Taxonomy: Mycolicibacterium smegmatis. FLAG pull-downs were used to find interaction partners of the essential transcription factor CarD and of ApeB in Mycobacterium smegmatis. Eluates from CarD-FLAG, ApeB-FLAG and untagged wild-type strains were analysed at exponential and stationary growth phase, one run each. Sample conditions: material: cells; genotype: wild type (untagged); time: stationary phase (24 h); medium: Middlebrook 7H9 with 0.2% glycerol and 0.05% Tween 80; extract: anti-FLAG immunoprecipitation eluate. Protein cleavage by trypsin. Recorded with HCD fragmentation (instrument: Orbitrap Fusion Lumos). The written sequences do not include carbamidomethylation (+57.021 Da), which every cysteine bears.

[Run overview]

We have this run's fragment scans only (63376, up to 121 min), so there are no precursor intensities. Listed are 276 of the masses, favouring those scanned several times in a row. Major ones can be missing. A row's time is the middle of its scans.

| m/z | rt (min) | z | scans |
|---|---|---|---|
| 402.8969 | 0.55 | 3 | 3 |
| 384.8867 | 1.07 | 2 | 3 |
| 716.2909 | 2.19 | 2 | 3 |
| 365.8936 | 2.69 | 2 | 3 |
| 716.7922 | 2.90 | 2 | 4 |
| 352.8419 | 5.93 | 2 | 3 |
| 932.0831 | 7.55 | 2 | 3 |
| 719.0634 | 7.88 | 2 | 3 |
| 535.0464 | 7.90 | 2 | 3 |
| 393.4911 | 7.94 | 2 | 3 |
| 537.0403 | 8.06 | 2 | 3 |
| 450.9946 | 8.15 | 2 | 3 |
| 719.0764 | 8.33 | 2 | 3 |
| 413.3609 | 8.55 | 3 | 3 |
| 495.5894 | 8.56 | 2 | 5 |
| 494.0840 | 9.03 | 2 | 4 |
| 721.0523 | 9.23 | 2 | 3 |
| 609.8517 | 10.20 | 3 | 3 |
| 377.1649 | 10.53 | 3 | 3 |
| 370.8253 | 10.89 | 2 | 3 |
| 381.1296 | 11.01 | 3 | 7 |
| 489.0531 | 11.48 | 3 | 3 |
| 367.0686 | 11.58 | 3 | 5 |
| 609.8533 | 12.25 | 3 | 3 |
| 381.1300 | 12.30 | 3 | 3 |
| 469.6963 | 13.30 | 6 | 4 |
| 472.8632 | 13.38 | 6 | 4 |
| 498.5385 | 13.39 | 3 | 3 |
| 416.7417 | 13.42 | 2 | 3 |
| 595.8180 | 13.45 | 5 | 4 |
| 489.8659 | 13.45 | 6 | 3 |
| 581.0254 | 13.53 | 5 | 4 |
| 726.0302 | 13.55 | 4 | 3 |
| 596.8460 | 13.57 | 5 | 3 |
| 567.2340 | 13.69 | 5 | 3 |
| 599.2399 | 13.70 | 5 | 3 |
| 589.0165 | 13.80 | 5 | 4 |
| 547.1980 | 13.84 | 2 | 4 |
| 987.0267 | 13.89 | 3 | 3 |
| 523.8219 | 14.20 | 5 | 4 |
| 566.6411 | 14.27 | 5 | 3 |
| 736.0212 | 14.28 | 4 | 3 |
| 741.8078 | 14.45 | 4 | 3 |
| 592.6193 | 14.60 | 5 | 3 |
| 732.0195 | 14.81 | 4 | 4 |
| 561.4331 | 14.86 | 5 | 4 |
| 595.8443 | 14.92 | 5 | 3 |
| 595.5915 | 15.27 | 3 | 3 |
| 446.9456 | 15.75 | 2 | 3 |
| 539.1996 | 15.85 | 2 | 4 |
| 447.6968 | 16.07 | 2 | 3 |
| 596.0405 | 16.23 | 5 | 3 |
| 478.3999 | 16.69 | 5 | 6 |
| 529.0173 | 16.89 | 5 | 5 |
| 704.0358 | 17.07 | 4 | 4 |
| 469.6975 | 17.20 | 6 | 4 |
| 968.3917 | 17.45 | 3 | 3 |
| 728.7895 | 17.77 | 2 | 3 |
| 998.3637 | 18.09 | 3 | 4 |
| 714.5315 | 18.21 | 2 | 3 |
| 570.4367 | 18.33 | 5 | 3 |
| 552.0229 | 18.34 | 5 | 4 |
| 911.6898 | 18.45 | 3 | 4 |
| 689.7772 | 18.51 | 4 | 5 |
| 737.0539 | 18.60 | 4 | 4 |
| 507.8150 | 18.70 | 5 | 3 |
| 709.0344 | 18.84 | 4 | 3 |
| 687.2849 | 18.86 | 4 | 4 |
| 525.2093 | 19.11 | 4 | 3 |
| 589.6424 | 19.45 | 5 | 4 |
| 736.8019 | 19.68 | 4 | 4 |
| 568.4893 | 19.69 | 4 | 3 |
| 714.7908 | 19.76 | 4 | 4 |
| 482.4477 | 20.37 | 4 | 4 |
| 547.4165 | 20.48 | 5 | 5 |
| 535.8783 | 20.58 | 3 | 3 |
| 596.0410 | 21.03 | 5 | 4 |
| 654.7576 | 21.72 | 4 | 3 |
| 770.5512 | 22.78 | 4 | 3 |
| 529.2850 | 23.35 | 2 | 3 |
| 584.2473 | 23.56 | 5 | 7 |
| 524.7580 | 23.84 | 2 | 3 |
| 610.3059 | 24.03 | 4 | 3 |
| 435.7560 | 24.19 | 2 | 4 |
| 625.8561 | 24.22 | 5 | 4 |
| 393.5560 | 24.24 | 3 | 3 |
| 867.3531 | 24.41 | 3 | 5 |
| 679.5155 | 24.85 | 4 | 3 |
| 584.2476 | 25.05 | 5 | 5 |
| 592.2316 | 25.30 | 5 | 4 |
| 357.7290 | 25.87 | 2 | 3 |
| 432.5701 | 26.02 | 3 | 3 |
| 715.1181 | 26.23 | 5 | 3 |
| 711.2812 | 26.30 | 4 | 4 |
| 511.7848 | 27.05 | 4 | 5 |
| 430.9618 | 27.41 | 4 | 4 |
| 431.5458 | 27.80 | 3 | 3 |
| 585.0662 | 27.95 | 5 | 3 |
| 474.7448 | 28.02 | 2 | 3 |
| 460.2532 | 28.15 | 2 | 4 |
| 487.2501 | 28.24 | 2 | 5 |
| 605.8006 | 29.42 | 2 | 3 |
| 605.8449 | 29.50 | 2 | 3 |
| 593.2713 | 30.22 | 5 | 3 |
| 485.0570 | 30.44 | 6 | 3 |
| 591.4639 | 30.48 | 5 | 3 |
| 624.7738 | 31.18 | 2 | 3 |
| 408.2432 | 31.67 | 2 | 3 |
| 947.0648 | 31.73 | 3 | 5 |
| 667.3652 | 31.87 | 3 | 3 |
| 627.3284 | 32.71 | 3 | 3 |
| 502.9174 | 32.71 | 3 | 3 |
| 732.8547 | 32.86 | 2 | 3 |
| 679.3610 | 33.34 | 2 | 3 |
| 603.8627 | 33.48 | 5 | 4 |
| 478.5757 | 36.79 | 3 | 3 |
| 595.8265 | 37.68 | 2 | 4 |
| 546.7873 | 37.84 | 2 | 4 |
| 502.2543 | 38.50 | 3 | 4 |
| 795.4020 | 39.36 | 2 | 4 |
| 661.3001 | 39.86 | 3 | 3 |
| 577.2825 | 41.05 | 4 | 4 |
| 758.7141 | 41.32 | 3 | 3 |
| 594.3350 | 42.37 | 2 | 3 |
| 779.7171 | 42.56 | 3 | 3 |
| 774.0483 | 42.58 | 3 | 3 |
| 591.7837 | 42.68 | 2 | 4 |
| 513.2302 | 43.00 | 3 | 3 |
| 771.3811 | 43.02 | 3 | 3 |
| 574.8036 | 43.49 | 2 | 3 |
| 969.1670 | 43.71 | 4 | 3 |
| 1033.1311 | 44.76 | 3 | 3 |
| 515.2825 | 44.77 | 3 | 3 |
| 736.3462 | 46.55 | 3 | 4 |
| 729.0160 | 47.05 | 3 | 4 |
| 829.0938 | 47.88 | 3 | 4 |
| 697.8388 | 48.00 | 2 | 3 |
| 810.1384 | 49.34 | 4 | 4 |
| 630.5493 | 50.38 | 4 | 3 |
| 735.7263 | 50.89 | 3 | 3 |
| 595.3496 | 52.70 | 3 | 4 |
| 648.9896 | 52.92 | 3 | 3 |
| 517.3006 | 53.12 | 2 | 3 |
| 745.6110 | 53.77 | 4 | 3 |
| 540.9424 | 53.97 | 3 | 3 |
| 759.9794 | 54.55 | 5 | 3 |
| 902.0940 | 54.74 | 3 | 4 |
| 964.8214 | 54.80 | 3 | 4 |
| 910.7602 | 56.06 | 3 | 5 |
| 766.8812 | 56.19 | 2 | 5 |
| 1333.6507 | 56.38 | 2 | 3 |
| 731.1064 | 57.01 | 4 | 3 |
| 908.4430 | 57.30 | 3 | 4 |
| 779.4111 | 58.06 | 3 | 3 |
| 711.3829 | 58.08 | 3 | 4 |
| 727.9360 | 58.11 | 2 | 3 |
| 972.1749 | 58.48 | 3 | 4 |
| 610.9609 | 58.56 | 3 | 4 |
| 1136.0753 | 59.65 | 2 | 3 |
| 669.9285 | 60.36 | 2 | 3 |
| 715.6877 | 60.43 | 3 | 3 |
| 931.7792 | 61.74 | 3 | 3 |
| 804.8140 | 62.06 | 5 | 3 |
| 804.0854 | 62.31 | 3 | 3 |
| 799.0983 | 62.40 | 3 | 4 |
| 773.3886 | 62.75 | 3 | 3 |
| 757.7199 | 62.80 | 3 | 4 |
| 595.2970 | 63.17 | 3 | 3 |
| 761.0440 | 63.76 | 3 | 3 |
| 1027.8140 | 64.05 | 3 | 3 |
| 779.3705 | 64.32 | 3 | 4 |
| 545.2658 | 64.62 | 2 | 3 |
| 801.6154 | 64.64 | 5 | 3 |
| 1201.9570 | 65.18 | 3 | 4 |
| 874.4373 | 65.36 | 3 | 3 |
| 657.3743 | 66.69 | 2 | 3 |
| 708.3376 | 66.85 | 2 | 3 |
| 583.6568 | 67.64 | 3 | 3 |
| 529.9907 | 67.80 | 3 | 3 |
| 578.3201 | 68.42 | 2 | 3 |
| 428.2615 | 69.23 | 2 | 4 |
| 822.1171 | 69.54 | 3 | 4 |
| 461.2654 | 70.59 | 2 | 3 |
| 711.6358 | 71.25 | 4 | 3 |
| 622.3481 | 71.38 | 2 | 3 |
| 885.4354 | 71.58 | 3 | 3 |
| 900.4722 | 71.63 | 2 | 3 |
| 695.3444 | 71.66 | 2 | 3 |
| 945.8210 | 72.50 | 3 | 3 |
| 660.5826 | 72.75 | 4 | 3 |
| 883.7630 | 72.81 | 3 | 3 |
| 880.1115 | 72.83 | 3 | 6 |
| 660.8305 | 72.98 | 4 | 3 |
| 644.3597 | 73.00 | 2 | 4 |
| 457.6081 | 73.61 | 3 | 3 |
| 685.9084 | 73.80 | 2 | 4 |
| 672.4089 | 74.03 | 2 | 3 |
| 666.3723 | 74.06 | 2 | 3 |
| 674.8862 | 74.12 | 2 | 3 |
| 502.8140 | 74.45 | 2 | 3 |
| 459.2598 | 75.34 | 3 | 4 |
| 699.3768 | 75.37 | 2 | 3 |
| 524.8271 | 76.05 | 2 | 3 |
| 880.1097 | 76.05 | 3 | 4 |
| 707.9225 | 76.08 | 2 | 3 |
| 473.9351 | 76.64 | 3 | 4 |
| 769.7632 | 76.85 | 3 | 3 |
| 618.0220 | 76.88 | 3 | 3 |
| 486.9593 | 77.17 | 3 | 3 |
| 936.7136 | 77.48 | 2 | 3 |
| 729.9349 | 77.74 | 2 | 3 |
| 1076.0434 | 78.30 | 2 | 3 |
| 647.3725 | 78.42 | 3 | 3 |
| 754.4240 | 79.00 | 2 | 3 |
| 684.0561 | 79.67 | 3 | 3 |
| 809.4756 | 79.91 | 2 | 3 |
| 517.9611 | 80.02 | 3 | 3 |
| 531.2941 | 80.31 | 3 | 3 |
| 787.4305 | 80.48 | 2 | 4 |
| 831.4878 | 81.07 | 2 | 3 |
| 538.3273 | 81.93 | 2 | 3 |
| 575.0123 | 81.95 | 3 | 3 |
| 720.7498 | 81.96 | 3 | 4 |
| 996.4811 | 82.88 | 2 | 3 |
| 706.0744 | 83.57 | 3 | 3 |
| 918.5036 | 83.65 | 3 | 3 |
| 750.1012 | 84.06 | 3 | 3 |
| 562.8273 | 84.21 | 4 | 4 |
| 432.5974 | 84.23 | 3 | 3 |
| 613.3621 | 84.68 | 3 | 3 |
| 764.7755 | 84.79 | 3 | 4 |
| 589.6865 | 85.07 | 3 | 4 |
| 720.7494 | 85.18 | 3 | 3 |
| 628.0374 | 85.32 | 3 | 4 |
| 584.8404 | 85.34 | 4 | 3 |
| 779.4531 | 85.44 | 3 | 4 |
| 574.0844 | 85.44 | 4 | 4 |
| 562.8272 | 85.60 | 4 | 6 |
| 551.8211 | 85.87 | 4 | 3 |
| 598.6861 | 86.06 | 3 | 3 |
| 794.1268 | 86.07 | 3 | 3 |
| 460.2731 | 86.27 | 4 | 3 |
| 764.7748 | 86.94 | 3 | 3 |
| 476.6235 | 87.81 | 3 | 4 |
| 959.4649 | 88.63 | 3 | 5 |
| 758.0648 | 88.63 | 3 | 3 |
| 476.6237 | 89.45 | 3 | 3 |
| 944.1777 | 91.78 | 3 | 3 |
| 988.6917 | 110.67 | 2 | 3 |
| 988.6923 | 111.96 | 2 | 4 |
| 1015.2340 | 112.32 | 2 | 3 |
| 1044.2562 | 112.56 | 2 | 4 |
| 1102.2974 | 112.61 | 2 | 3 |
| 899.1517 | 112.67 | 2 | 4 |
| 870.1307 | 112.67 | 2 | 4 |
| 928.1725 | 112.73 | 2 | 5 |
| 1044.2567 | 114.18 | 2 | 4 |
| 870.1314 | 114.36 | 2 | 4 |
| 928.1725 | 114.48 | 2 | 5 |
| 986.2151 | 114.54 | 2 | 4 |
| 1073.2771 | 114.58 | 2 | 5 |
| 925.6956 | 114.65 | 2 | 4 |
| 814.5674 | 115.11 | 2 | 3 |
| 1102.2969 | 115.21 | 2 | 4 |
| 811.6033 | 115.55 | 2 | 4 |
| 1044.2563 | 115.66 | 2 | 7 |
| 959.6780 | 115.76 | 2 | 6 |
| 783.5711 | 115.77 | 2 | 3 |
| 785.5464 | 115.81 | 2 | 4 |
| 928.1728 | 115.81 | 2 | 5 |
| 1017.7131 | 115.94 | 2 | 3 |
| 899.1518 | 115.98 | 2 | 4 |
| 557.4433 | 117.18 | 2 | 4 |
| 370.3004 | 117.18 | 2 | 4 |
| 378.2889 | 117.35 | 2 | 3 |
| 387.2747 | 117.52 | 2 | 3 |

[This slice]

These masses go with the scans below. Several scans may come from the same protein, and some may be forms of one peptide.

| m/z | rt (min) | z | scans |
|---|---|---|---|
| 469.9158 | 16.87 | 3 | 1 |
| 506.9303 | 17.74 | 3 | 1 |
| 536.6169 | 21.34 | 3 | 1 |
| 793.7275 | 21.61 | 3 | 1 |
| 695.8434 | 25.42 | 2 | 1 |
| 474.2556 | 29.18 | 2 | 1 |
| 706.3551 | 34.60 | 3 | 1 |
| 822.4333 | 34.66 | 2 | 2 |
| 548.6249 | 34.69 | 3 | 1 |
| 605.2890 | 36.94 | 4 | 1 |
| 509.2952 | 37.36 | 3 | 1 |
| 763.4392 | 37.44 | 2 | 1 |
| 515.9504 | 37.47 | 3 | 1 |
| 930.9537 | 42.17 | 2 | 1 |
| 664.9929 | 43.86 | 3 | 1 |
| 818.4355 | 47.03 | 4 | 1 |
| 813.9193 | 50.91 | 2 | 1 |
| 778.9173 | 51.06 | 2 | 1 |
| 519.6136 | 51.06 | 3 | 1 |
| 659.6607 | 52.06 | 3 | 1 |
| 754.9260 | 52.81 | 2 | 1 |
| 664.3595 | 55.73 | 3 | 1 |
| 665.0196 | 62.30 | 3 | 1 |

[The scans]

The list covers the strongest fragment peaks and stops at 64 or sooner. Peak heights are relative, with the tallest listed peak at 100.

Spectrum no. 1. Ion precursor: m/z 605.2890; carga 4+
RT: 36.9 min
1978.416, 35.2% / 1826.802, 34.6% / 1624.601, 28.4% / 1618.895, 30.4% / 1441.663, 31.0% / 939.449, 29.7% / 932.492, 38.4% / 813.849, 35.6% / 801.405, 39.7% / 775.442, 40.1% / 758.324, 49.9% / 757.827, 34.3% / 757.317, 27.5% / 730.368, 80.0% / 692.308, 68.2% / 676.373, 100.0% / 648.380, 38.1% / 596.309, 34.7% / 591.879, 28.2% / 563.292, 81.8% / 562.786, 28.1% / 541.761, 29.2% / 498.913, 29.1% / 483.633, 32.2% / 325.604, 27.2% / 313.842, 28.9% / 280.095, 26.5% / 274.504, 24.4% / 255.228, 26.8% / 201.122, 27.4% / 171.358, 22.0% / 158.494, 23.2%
Peptide: RGYSVLVEMDADGSHAPEELSR
Assignment confidence: 90%
Marked peaks:
- y6+, 730.368
- y7+, 801.405
- y10++, 541.761
- y13++, 692.308
- y14++, 757.827
- b5+, 563.292
- b6+, 676.373
- b7+, 775.442
- a6+, 648.380
- LS internal, 201.122
- y14++ 13C, 758.324

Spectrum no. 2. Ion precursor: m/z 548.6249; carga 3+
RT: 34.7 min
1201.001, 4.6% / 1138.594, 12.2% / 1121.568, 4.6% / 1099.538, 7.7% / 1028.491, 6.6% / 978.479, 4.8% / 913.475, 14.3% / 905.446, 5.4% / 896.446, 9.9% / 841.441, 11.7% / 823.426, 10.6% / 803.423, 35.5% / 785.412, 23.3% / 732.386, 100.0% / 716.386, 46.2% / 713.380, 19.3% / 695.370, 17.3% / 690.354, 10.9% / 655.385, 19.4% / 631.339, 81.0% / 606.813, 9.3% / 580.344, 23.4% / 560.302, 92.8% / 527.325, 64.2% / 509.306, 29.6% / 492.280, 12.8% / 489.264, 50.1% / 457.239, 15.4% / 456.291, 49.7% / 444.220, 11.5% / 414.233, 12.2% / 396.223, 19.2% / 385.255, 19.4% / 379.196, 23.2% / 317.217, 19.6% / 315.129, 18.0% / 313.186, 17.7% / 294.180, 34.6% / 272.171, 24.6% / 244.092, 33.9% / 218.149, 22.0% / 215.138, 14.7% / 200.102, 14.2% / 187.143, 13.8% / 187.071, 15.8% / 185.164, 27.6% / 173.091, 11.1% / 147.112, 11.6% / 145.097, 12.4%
Peptide: QALTLADQATAAGDVAK
Assignment confidence: 99%
Marked peaks:
- y1+, 147.112
- y2+, 218.149
- y3+, 317.217
- y5+, 489.264
- y6+, 560.302
- y7+, 631.339
- y8+, 732.386
- y9+, 803.423
- b2+, 200.102
- b3+, 313.186
- b4+, 414.233
- b7+, 713.380
- b8+, 841.441
- y9-H2O+, 785.412
- y10-H2O+, 913.475
- y10-H2O++, 457.239
- y11-H2O+, 1028.491
- y12-H2O+, 1099.538
- y13-H2O++, 606.813
- b4-H2O+, 396.223
- b5-H2O+, 509.306
- b6-H2O+, 580.344
- b7-H2O+, 695.370
- b8-H2O+, 823.426
- AT-CO internal, 145.097
- AT internal, 173.091
- AD internal, 187.071
- LT-CO internal, 187.143
- LT internal, 215.138
- DQ internal, 244.092
- ADQ internal, 315.129
Likely co-fragmented peptide: VLPPVPQNGSQAALPR, 3+, precursor 548.65. Ions: y2+ 272.171, y3+ 385.255, y4+ 456.291, y5+ 527.325, y6+ 655.385, y11+ 1138.594

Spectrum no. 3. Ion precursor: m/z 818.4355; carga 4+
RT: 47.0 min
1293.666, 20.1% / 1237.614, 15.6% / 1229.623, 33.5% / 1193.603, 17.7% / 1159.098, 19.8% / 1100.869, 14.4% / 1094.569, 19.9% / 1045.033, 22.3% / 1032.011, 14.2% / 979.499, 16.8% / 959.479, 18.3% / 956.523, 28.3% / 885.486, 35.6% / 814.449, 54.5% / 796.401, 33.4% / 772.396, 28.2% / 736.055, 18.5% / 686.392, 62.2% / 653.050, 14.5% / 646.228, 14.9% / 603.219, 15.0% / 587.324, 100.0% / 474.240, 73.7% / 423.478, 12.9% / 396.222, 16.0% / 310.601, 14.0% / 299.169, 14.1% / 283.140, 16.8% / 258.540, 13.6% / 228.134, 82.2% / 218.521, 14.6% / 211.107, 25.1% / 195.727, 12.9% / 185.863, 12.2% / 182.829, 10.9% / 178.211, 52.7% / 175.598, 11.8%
Peptide: VQIQQAIEDAQRQHQALTQQAAQVIGNQR
Assignment confidence: 90%
Marked peaks:
- y4+, 474.240
- y5+, 587.324
- y6+, 686.392
- y7+, 814.449
- y8+, 885.486
- y9+, 956.523
- b2+, 228.134
- b20+++, 772.396
- b21++, 1193.603
- y23-NH3++, 1293.666
- b2-NH3+, 211.107
- AQV internal, 299.169

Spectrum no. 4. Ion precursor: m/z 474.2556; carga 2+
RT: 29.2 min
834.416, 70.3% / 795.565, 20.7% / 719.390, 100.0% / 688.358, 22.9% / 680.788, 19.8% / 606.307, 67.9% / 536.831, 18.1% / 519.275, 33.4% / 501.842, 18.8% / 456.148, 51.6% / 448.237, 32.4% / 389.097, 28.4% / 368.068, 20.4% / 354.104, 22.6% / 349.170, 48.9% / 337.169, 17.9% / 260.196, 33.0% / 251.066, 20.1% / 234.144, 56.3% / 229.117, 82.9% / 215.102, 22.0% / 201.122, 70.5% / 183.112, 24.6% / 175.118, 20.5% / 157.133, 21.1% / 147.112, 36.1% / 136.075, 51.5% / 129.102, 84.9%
Peptide: IDLSAVDSK
Assignment confidence: 99%
Marked peaks:
- y1+, 147.112
- y2+, 234.144
- y3+, 349.170
- y4+, 448.237
- y5+, 519.275
- y6+, 606.307
- y7+, 719.390
- y8+, 834.416
- b2+, 229.117
- y1-H2O+, 129.102
- a2+, 201.122
- VD internal, 215.102

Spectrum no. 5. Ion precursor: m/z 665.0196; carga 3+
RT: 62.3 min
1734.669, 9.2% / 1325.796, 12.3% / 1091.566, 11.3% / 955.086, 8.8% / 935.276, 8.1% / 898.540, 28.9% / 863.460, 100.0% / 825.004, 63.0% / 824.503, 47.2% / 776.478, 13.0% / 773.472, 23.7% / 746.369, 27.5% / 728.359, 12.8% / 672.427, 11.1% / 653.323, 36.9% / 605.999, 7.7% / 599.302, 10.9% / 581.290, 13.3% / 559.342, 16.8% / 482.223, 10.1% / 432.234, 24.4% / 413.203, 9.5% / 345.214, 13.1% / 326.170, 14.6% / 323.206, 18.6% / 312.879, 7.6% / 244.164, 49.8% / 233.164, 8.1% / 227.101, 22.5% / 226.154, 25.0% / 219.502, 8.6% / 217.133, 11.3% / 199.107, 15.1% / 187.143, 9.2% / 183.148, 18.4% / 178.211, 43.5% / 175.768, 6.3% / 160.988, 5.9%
Peptide: AINNGFSVVEVPITFTER
Assignment confidence: 60%
Marked peaks:
- y5+, 653.323
- y7+, 863.460
- y7++, 432.234
- y9+, 1091.566
- b6-H2O+, 599.302
- EVP internal, 326.170

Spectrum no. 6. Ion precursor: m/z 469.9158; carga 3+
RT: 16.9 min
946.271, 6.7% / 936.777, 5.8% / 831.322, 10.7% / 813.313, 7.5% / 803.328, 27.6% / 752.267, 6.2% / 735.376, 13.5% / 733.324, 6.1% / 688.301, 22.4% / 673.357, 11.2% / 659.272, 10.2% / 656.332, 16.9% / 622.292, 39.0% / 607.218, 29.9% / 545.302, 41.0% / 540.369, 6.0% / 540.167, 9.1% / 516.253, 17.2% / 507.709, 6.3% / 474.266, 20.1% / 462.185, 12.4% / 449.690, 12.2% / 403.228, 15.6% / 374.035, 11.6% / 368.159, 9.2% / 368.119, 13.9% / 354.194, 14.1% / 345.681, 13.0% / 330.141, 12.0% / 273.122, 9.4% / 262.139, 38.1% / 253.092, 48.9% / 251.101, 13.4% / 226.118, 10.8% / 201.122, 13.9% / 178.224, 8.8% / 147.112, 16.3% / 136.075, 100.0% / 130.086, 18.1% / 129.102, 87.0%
Peptide: GLHDQALQAAGQAK
Assignment confidence: 90%
Marked peaks:
- y1+, 147.112
- y4+, 403.228
- y5+, 474.266
- y6+, 545.302
- y7+, 673.357
- b6+, 622.292
- b7+, 735.376
- y1-H2O+, 129.102
- y1-NH3+, 130.086
- y2-NH3+, 201.122
- y7-NH3+, 656.332

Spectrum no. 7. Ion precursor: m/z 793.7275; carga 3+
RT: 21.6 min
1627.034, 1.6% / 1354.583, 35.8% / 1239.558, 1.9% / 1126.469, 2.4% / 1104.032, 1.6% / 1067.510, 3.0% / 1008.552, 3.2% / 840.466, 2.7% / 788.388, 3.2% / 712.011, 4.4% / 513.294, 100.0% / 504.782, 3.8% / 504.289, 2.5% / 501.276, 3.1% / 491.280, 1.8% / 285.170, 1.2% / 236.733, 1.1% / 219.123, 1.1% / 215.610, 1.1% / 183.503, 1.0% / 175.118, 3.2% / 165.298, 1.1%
Peptide: (ac)-SVPGEREQGAGEDPATVRPTQR
Assignment confidence: 60%
Marked peaks:
- y1+, 175.118
- y4+, 501.276
- y9++, 513.294
- b12+, 1239.558
- b13+, 1354.583
- y7-NH3+, 840.466
- y9-NH3+, 1008.552
- y9-H2O++, 504.289
- y9-NH3++, 504.782
- y20-NH3++, 1067.510

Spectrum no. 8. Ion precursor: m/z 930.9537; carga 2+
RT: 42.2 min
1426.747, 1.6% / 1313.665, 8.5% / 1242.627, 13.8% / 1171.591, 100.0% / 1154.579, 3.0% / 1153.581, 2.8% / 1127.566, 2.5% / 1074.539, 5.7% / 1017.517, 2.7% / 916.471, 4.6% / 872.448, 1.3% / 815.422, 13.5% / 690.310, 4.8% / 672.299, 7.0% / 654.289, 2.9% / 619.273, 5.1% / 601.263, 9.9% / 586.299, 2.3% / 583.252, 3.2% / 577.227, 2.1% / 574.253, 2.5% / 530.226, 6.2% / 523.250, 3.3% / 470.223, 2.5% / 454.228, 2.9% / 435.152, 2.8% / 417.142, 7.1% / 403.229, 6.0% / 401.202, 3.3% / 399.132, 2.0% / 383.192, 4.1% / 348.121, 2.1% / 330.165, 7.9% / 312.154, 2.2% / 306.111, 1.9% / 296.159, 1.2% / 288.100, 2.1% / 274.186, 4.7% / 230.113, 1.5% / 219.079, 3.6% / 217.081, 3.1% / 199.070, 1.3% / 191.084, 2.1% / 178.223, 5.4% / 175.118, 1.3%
Peptide: SMSELAAPGTTPSLDEVR
Assignment confidence: 99%
Marked peaks:
- y1+, 175.118
- y2+, 274.186
- y3+, 403.229
- y7+, 815.422
- y8+, 916.471
- y9+, 1017.517
- y10+, 1074.539
- y11+, 1171.591
- y11++, 586.299
- y12+, 1242.627
- y13+, 1313.665
- y14+, 1426.747
- b2+, 219.079
- b3+, 306.111
- b4+, 435.152
- b6+, 619.273
- b7+, 690.310
- y11-H2O+, 1153.581
- b3-H2O+, 288.100
- b4-H2O+, 417.142
- b5-H2O+, 530.226
- b6-H2O+, 601.263
- b7-H2O+, 672.299
- a2+, 191.084
- SE-H2O internal, 199.070
- SE internal, 217.081
- SEL-H2O internal, 312.154
- SEL internal, 330.165
- MSE internal, 348.121
- SELA internal, 401.202
- PGTTP internal, 454.228
- y11-H2O+ 13C, 1154.579

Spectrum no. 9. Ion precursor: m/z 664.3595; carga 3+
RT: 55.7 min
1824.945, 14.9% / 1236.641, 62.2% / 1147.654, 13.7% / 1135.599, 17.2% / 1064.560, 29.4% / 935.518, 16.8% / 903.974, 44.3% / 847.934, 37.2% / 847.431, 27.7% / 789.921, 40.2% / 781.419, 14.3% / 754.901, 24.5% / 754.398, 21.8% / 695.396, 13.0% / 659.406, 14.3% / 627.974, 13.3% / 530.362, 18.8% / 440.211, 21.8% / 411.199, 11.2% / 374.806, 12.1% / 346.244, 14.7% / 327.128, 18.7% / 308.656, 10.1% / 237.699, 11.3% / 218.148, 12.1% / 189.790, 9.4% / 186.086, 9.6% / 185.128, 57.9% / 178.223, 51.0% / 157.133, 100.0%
Peptide: ALLDAGTITAEEFEALKAK
Assignment confidence: 99%
Marked peaks:
- y2+, 218.148
- y3+, 346.244
- y5+, 530.362
- y6+, 659.406
- y8+, 935.518
- y9+, 1064.560
- y10+, 1135.599
- y11+, 1236.641
- y14++, 754.398
- y15++, 789.921
- y16++, 847.431
- y17++, 903.974
- b2+, 185.128
- a2+, 157.133
- y14++ 13C, 754.901
- y16++ 13C, 847.934

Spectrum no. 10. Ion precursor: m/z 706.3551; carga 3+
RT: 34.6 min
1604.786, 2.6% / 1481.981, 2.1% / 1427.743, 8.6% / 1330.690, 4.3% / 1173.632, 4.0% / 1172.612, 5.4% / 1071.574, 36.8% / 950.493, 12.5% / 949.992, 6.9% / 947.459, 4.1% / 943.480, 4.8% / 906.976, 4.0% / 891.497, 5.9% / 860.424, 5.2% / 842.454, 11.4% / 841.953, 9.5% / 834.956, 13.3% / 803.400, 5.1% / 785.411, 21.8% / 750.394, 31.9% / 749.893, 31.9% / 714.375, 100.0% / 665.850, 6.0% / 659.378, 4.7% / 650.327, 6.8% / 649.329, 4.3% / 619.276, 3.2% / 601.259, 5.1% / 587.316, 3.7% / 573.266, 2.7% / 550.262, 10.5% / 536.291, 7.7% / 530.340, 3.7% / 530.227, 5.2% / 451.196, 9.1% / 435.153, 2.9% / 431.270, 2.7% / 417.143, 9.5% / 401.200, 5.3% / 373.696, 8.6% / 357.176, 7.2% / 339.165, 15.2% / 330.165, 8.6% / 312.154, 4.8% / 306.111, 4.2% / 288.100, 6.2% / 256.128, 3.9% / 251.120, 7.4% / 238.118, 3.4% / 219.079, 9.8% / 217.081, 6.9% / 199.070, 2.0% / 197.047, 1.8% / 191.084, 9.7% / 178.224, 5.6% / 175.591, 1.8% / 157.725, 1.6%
Against scan 8, the neutral mass is about 256.15 Da heavier. Recurring here: scan 8's b2+, b3+, b4+ and b6+. Moved by the same mass: scan 8's y1+ to 431.270 (y3+ here), y2+ to 530.340 (y4+ here), y3+ to 659.378 (y5+ here), y7+ to 1071.574 (y9+ here), y8+ to 1172.612 (y10+ here).
Peptide: SMSELAAPGTTPSLDEVRQK
Assignment confidence: 99%
Marked peaks:
- y3+, 431.270
- y4+, 530.340
- y5+, 659.378
- y9+, 1071.574
- y9++, 536.291
- y10+, 1172.612
- y12+, 1330.690
- y12++, 665.850
- y13+, 1427.743
- y13++, 714.375
- y14++, 749.893
- y15++, 785.411
- y16++, 841.953
- y18++, 949.992
- b2+, 219.079
- b3+, 306.111
- b4+, 435.153
- b6+, 619.276
- b3-H2O+, 288.100
- b4-H2O+, 417.143
- b5-H2O+, 530.227
- b6-H2O+, 601.259
- a2+, 191.084
- SE-H2O internal, 199.070
- SE internal, 217.081
- PGT-H2O internal, 238.118
- PGT internal, 256.128
- SEL-H2O internal, 312.154
- SEL internal, 330.165
- PGTT internal, 357.176
- SELA internal, 401.200
- y14++ 13C, 750.394
- y16++ 13C, 842.454
- y18++ 13C, 950.493

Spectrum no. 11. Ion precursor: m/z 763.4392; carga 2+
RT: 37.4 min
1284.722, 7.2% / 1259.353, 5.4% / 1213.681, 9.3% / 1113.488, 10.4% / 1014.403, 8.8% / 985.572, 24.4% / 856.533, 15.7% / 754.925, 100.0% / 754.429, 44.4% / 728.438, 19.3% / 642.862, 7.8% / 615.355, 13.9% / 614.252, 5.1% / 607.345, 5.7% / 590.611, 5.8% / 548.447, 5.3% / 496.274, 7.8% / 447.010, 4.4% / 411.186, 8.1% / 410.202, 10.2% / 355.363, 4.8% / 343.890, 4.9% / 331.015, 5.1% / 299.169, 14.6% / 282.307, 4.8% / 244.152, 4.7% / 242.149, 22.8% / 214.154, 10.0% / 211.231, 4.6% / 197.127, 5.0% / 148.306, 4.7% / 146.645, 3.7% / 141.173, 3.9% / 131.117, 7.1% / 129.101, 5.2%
Peptide: QLADIEKLQVNVR
Assignment confidence: 99%
Marked peaks:
- y5+, 615.355
- y6+, 728.438
- y7+, 856.533
- y8+, 985.572
- y10+, 1213.681
- y10++, 607.345
- y11+, 1284.722
- y11++, 642.862
- b2+, 242.149
- b4-H2O+, 410.202
- b4-NH3+, 411.186
- a2+, 214.154
- precursor-H2O++, 754.429
- precursor-NH3++, 754.925

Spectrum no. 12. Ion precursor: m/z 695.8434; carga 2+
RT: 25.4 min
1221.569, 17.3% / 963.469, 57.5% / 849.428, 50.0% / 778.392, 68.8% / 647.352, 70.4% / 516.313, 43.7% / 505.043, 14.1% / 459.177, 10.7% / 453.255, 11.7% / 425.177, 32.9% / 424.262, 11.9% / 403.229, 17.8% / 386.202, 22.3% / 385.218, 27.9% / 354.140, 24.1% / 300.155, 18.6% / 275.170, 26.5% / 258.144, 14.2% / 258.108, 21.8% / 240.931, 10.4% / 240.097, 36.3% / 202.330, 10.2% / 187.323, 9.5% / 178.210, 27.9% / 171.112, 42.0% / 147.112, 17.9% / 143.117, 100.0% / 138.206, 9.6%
Peptide: AVEQNAMMLQQK
Assignment confidence: 99%
Marked peaks:
- y1+, 147.112
- y2+, 275.170
- y3+, 403.229
- y4+, 516.313
- y5+, 647.352
- y6+, 778.392
- y7+, 849.428
- y8+, 963.469
- b2+, 171.112
- b3+, 300.155
- y2-NH3+, 258.144
- y3-H2O+, 385.218
- y3-NH3+, 386.202
- a2+, 143.117
- EQ-H2O internal, 240.097
- EQ internal, 258.108

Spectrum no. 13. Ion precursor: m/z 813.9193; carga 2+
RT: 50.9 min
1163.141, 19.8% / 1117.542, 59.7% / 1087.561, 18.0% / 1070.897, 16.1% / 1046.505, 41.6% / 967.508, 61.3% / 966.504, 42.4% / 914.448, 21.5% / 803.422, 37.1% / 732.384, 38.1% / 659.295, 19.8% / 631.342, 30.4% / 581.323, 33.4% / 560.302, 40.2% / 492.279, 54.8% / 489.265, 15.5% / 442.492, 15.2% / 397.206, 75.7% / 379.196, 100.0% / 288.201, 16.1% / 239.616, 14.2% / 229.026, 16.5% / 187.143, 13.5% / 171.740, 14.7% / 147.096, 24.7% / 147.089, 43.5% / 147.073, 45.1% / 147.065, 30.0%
Relative to scan 2, the neutral mass is about 17.03 Da lighter. Shared peaks include that scan's y5+, y6+, y7+, y8+ and y9+. Moved by the same mass: scan 2's b4+ to 397.206.
Peptide: (pyro)-QALTLADQATAAGDVAK
Assignment confidence: 99%
Marked peaks:
- y5+, 489.265
- y6+, 560.302
- y7+, 631.342
- y8+, 732.384
- y9+, 803.422
- y11+, 1046.505
- y12+, 1117.542
- b4+, 397.206
- b6+, 581.323
- y10-NH3+, 914.448
- b4-H2O+, 379.196
- b5-H2O+, 492.279

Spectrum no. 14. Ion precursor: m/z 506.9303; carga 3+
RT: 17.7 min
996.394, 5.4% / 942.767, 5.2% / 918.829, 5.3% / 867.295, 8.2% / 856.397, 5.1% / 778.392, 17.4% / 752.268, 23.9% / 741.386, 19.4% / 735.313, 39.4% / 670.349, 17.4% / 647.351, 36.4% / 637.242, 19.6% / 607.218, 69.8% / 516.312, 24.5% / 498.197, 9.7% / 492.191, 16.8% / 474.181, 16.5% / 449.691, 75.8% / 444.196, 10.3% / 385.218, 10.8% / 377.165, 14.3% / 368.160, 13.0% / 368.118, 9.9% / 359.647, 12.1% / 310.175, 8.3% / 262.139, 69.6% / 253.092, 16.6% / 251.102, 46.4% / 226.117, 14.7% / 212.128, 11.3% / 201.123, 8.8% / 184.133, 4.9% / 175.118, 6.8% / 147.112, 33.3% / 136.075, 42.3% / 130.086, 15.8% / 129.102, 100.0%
Compared with scan 12, this peptide measures about 128.10 Da heavier. The peaks in common include scan 12's y1+, y4+, y5+ and y6+.
Peptide: KAVEQNAMMLQQK
Assignment confidence: 90%
Marked peaks:
- y1+, 147.112
- y4+, 516.312
- y5+, 647.351
- y6+, 778.392
- b6+, 670.349
- b7+, 741.386
- y1-H2O+, 129.102
- y1-NH3+, 130.086
- y3-H2O+, 385.218

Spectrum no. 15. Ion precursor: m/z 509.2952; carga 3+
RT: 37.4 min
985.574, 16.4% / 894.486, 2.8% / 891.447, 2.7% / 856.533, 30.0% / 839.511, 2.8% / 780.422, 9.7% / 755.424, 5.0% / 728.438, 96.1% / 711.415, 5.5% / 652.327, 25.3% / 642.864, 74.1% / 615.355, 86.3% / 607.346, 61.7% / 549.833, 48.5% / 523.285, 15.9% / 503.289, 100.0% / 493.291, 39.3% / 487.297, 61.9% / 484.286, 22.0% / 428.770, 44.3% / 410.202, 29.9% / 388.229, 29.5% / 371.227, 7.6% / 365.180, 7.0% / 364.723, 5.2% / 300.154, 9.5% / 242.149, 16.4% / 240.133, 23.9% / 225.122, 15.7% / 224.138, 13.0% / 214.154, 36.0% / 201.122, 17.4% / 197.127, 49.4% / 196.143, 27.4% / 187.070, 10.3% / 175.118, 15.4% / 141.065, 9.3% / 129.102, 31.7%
The same neutral mass as scan 11, in a different charge state and at about the same time. Shared peaks include that scan's b2+, y5+, y6+, y7+, y8+, y10++ and y11++.
Peptide: QLADIEKLQVNVR
Assignment confidence: 99%
Marked peaks:
- y1+, 175.118
- y3+, 388.229
- y4+, 487.297
- y5+, 615.355
- y6+, 728.438
- y6++, 364.723
- y7+, 856.533
- y7++, 428.770
- y8+, 985.574
- y8++, 493.291
- y9++, 549.833
- y10++, 607.346
- y11++, 642.864
- b2+, 242.149
- y6-NH3+, 711.415
- y7-NH3+, 839.511
- y8-H2O++, 484.286
- b2-H2O+, 224.138
- b2-NH3+, 225.122
- b4-H2O+, 410.202
- b5-H2O+, 523.285
- b6-H2O+, 652.327
- b7-H2O+, 780.422
- b8-NH3+, 894.486
- a2+, 214.154
- precursor-H2O+++, 503.289
- AD internal, 187.070
- LAD internal, 300.154
- IEK internal, 371.227

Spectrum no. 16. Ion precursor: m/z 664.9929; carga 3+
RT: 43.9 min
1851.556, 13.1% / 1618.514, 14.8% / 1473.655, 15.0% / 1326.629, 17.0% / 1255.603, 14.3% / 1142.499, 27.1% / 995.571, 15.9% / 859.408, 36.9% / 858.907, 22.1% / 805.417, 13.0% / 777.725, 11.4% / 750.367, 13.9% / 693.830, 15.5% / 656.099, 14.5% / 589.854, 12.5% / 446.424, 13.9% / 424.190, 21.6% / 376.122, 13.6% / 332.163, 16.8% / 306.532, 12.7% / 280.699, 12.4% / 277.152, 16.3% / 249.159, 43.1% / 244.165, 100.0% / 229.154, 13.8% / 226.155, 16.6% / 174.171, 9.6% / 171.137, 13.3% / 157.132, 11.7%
Peptide: YLM(ox)ALFSSKVDEYADPK
Assignment confidence: 60%
Marked peaks:
- y2+, 244.165
- y15++, 858.907
- b2+, 277.152
- b3+, 424.190
- y2-H2O+, 226.155
- a2+, 249.159
- LM(ox)A internal, 332.163
- y15++ 13C, 859.408

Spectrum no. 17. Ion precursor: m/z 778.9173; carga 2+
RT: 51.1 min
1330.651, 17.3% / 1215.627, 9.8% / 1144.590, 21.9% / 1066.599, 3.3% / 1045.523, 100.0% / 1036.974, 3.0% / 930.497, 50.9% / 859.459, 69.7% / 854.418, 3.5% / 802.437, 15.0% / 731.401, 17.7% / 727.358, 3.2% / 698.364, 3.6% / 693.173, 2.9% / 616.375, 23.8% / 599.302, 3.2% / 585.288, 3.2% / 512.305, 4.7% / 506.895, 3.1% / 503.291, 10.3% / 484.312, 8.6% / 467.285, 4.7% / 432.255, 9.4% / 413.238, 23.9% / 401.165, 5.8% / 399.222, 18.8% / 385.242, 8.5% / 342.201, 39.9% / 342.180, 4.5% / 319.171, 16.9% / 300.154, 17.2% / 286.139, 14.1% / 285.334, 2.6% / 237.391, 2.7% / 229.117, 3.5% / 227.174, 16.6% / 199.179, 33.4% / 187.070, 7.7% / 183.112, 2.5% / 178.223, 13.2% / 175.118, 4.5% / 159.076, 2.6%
Peptide: LLDAVDAGADLAIGSR
Assignment confidence: 99%
Marked peaks:
- y1+, 175.118
- y3+, 319.171
- y4+, 432.255
- y5+, 503.291
- y6+, 616.375
- y7+, 731.401
- y8+, 802.437
- y9+, 859.459
- y10+, 930.497
- y11+, 1045.523
- y12+, 1144.590
- y13+, 1215.627
- y14+, 1330.651
- b2+, 227.174
- b3+, 342.201
- b4+, 413.238
- b5+, 512.305
- b7+, 698.364
- a2+, 199.179
- a4+, 385.242
- a5+, 484.312
- DA-CO internal, 159.076
- DA internal, 187.070
- LD internal, 229.117
- DAV internal, 286.139
- LDA internal, 300.154
- LDAV internal, 399.222
- DAVD internal, 401.165

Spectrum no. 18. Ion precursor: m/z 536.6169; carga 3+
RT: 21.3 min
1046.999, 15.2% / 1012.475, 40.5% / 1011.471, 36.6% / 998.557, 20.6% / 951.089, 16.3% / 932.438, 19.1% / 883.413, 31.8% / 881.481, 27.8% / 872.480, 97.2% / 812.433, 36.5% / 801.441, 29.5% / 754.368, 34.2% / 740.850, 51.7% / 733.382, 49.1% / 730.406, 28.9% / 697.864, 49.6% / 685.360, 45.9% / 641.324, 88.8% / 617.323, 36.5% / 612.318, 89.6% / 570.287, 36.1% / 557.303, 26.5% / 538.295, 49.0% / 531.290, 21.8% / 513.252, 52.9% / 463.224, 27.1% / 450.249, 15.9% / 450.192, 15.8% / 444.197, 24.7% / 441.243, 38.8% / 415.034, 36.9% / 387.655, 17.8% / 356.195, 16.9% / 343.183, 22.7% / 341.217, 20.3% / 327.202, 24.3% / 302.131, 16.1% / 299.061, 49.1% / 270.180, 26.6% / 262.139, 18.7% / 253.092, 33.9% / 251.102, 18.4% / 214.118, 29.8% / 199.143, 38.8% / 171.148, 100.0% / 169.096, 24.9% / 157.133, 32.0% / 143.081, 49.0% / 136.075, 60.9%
Peptide: AAALAAKQETDSYIR
Assignment confidence: 99%
Marked peaks:
- y4+, 538.295
- y6+, 754.368
- y7+, 883.413
- y8+, 1011.471
- y9++, 570.287
- y11++, 641.324
- y12++, 697.864
- y13++, 733.382
- b2+, 143.081
- b3+, 214.118
- b4+, 327.202
- imm(Y), 136.075
- y8+ 13C, 1012.475
Likely co-fragmented peptide: RSEIAQLTVVGSHGR, 3+, precursor 537.30. Ions: y5+ 513.252, b5+ 557.303, y6+ 612.318, b6+ 685.360, y8+ 812.433, b9+ 998.557

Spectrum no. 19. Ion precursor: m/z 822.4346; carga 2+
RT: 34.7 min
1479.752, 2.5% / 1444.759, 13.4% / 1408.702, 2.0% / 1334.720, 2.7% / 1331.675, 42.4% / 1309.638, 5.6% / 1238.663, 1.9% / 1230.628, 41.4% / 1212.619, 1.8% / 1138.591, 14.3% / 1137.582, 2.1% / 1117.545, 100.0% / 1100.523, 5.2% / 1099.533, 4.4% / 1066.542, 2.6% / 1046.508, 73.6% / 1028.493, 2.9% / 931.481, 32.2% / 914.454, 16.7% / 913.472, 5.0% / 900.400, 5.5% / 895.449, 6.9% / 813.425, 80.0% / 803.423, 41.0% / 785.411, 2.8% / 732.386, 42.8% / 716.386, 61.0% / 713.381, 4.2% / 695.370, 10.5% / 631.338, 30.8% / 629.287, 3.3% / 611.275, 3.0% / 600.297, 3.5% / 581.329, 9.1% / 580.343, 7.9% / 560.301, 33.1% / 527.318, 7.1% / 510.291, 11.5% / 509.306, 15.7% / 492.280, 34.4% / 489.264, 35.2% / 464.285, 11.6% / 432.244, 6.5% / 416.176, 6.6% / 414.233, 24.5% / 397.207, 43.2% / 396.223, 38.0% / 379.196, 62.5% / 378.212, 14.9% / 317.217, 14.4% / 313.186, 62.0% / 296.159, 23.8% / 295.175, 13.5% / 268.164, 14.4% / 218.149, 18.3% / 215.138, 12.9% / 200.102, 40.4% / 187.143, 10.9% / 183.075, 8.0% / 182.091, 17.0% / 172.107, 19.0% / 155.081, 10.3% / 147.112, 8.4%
Same neutral mass as scan 2, at another charge and at about the same time. Shared peaks include scan 2's y1+, y2+, y3+, y5+, y6+, y7+, y8+ and y9+.
Peptide: QALTLADQATAAGDVAK
Assignment confidence: 99%
Marked peaks:
- y1+, 147.112
- y2+, 218.149
- y3+, 317.217
- y4+, 432.244
- y5+, 489.264
- y6+, 560.301
- y7+, 631.338
- y8+, 732.386
- y9+, 803.423
- y10+, 931.481
- y11+, 1046.508
- y12+, 1117.545
- y13+, 1230.628
- y14+, 1331.675
- y15+, 1444.759
- b2+, 200.102
- b3+, 313.186
- b4+, 414.233
- b5+, 527.318
- b7+, 713.381
- b13+, 1212.619
- y9-H2O+, 785.411
- y10-H2O+, 913.472
- y10-NH3+, 914.454
- y11-H2O+, 1028.493
- y12-H2O+, 1099.533
- y12-NH3+, 1100.523
- b2-H2O+, 182.091
- b2-NH3+, 183.075
- b3-H2O+, 295.175
- b3-NH3+, 296.159
- b4-H2O+, 396.223
- b4-NH3+, 397.207
- b5-H2O+, 509.306
- b5-NH3+, 510.291
- b6-H2O+, 580.343
- b6-NH3+, 581.329
- b7-H2O+, 695.370
- b9-NH3+, 895.449
- b11-H2O+, 1066.542
- b12-H2O+, 1137.582
- b14-H2O+, 1309.638
- b15-H2O+, 1408.702
- a2+, 172.107
- precursor-H2O++, 813.425
- LT-CO internal, 187.143
- LT internal, 215.138
- DQAT internal, 416.176

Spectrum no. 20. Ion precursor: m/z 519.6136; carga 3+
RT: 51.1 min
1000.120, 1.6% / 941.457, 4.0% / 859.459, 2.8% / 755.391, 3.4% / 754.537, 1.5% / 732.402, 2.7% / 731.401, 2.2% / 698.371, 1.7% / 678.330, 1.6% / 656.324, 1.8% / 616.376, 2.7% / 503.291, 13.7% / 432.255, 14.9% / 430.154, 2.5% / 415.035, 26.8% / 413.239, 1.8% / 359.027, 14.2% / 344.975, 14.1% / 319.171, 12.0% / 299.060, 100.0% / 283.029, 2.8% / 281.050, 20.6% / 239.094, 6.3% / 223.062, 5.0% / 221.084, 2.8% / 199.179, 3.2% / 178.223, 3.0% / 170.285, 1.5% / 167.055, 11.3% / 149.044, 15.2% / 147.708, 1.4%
Same neutral mass as scan 17, in a different charge state and at about the same time. Shared peaks include that scan's b4+, b7+, y3+, y4+, y5+, y6+, y7+ and y9+.
Peptide: LLDAVDAGADLAIGSR
Assignment confidence: 99%
Marked peaks:
- y3+, 319.171
- y4+, 432.255
- y5+, 503.291
- y6+, 616.376
- y7+, 731.401
- y9+, 859.459
- b4+, 413.239
- b7+, 698.371
- b8+, 755.391
- b10+, 941.457
- a2+, 199.179

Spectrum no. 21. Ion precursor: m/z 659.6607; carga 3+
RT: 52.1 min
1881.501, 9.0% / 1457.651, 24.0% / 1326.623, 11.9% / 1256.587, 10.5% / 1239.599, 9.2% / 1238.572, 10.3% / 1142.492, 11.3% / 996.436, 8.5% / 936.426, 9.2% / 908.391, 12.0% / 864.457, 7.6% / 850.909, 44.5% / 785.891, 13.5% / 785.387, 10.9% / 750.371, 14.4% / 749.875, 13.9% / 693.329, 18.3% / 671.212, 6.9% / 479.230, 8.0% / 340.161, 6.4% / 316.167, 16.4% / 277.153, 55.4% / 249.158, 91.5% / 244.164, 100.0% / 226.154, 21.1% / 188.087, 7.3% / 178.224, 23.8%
Peptide: YLMALFSSKVDEYADPK
Assignment confidence: 90%
Marked peaks:
- y2+, 244.164
- y8+, 936.426
- y11+, 1238.572
- y12++, 693.329
- y13++, 749.875
- y14++, 785.387
- y15++, 850.909
- b2+, 277.153
- b4+, 479.230
- y2-H2O+, 226.154
- a2+, 249.158
- LMA internal, 316.167
- y13++ 13C, 750.371
- y14++ 13C, 785.891

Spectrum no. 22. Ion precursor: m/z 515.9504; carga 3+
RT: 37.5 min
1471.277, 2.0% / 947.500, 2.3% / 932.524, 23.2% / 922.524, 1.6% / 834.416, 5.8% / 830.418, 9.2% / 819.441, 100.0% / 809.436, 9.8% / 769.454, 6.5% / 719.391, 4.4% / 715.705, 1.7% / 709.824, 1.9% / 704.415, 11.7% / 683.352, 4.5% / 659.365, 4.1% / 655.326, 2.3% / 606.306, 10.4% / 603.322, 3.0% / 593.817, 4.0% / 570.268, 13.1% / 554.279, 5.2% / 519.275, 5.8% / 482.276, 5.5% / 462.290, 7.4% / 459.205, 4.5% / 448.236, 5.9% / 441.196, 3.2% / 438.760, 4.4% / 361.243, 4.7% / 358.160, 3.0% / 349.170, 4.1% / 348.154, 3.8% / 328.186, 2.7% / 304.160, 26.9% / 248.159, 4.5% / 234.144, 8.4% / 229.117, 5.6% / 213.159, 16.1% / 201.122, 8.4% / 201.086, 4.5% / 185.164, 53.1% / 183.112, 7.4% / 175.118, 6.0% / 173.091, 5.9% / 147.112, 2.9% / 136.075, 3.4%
Compared with scan 4, this peptide measures about 598.33 Da heavier. Shared peaks include scan 4's y1+, y2+, y3+, y4+, y5+, y6+, y7+ and y8+.
Peptide: EVLEKIDLSAVDSK
Assignment confidence: 99%
Marked peaks:
- y1+, 147.112
- y2+, 234.144
- y3+, 349.170
- y4+, 448.236
- y5+, 519.275
- y6+, 606.306
- y7+, 719.391
- y8+, 834.416
- y9+, 947.500
- y12++, 659.365
- b2+, 229.117
- y11-H2O++, 593.817
- b7-H2O+, 809.436
- b8-H2O+, 922.524
- a2+, 201.122
Likely co-fragmented peptide: VLDELTLTK, 2+, precursor 516.30. Ions: b2+ 213.159, y2+ 248.159, b3+ 328.186, y3+ 361.243, y4+ 462.290, y6+ 704.415, y7+ 819.441, y8+ 932.524

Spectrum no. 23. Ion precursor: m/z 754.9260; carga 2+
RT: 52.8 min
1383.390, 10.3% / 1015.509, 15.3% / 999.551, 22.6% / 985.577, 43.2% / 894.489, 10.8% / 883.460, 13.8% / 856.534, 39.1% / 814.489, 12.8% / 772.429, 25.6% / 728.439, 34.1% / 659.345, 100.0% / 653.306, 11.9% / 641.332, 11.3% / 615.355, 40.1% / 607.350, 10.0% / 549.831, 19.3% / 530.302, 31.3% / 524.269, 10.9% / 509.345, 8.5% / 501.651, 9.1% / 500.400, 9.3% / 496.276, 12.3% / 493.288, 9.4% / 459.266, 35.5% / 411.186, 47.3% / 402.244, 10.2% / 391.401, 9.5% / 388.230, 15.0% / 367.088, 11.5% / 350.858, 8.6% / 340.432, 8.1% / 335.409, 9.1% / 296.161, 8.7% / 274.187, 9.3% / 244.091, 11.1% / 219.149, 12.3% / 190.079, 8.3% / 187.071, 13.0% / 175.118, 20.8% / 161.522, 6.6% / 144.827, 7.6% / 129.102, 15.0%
Relative to scan 15, this peptide measures about 17.03 Da lighter. The peaks in common include that scan's y3+, y5+, y6+, y7+, y8+, y8++, y9++ and y10++.
Peptide: (pyro)-QLADIEKLQVNVR
Assignment confidence: 99%
Marked peaks:
- y1+, 175.118
- y2+, 274.187
- y3+, 388.230
- y5+, 615.355
- y6+, 728.439
- y7+, 856.534
- y8+, 985.577
- y8++, 493.288
- y9++, 549.831
- y10++, 607.350
- b3+, 296.161
- b4+, 411.186
- b5+, 524.269
- b6+, 653.306
- b8+, 894.489
- a5+, 496.276
- AD internal, 187.071
Likely co-fragmented peptide: KIAAGTTGLGEFVDQIEAGQVR, 3+, precursor 754.07. Ions: y3+ 402.244, y4+ 459.266, y5+ 530.302, y6+ 659.345, y7+ 772.429, y9+ 1015.509

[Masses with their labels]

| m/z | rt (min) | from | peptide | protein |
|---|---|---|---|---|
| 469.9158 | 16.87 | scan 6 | GLHDQALQAAGQAK | 35 kDa protein (A0QVU2) |
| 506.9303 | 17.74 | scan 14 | KAVEQNAMMLQQK | 35 kDa protein (A0QVU2) |
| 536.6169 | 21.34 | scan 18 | AAALAAKQETDSYIR | SHOCT domain-containing protein (I7GFL0) |
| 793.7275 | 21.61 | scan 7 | (ac)-SVPGEREQGAGEDPATVRPTQR (uncertain) | ppm1, if the peptide is right |
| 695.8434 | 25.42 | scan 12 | AVEQNAMMLQQK | 35 kDa protein (A0QVU2) |
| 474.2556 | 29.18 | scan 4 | IDLSAVDSK | ppm1 |
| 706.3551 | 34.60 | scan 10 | SMSELAAPGTTPSLDEVRQK | 35 kDa protein (A0QVU2) |
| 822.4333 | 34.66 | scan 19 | QALTLADQATAAGDVAK | 35 kDa protein (A0QVU2) |
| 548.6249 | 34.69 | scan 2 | QALTLADQATAAGDVAK | 35 kDa protein (A0QVU2) |
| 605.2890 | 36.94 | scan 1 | RGYSVLVEMDADGSHAPEELSR | ppm1 |
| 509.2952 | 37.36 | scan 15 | QLADIEKLQVNVR | 35 kDa protein (A0QVU2) |
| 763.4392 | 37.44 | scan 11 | QLADIEKLQVNVR | 35 kDa protein (A0QVU2) |
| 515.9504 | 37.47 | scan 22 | EVLEKIDLSAVDSK | ppm1 |
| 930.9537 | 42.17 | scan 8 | SMSELAAPGTTPSLDEVR | 35 kDa protein (A0QVU2) |
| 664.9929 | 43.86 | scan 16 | YLM(ox)ALFSSKVDEYADPK (uncertain) | 35 kDa protein (A0QVU2), if the peptide is right |
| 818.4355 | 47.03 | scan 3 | VQIQQAIEDAQRQHQALTQQAAQVIGNQR | 35 kDa protein (A0QVU2) |
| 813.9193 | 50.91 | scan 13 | (pyro)-QALTLADQATAAGDVAK | 35 kDa protein (A0QVU2) |
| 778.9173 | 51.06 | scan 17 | LLDAVDAGADLAIGSR | ppm1 |
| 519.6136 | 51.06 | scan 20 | LLDAVDAGADLAIGSR | ppm1 |
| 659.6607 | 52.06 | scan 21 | YLMALFSSKVDEYADPK | 35 kDa protein (A0QVU2) |
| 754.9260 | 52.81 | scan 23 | (pyro)-QLADIEKLQVNVR | 35 kDa protein (A0QVU2) |
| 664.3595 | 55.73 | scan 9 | ALLDAGTITAEEFEALKAK | SHOCT domain-containing protein (I7GFL0) |
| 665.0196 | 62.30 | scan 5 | AINNGFSVVEVPITFTER (uncertain) | ppm1, if the peptide is right |

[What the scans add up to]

- Scans 1, 4, 17, 20 and 22: 4 peptides of Polyprenol monophosphomannose synthase (ppm1, A0QZ12). These scans cover residues 104-141 and 187-200 of its 265 residues. Scans 5 and 7 may belong here too.
- Scans 2, 3, 6, 8, 10, 11, 12, 13, 14, 15, 19, 21 and 23: 9 peptides of 35 kDa protein (MSMEG_2695, A0QVU2). These scans cover residues 11-56, 65-94, 121-147 and 173-192 of its 279 residues. Scan 16 may belong here too.
- Scans 9 and 18: 2 peptides of SHOCT domain-containing protein (MSMEI_6110, I7GFL0). These scans cover residues 90-104 and 120-138 of its 141 residues.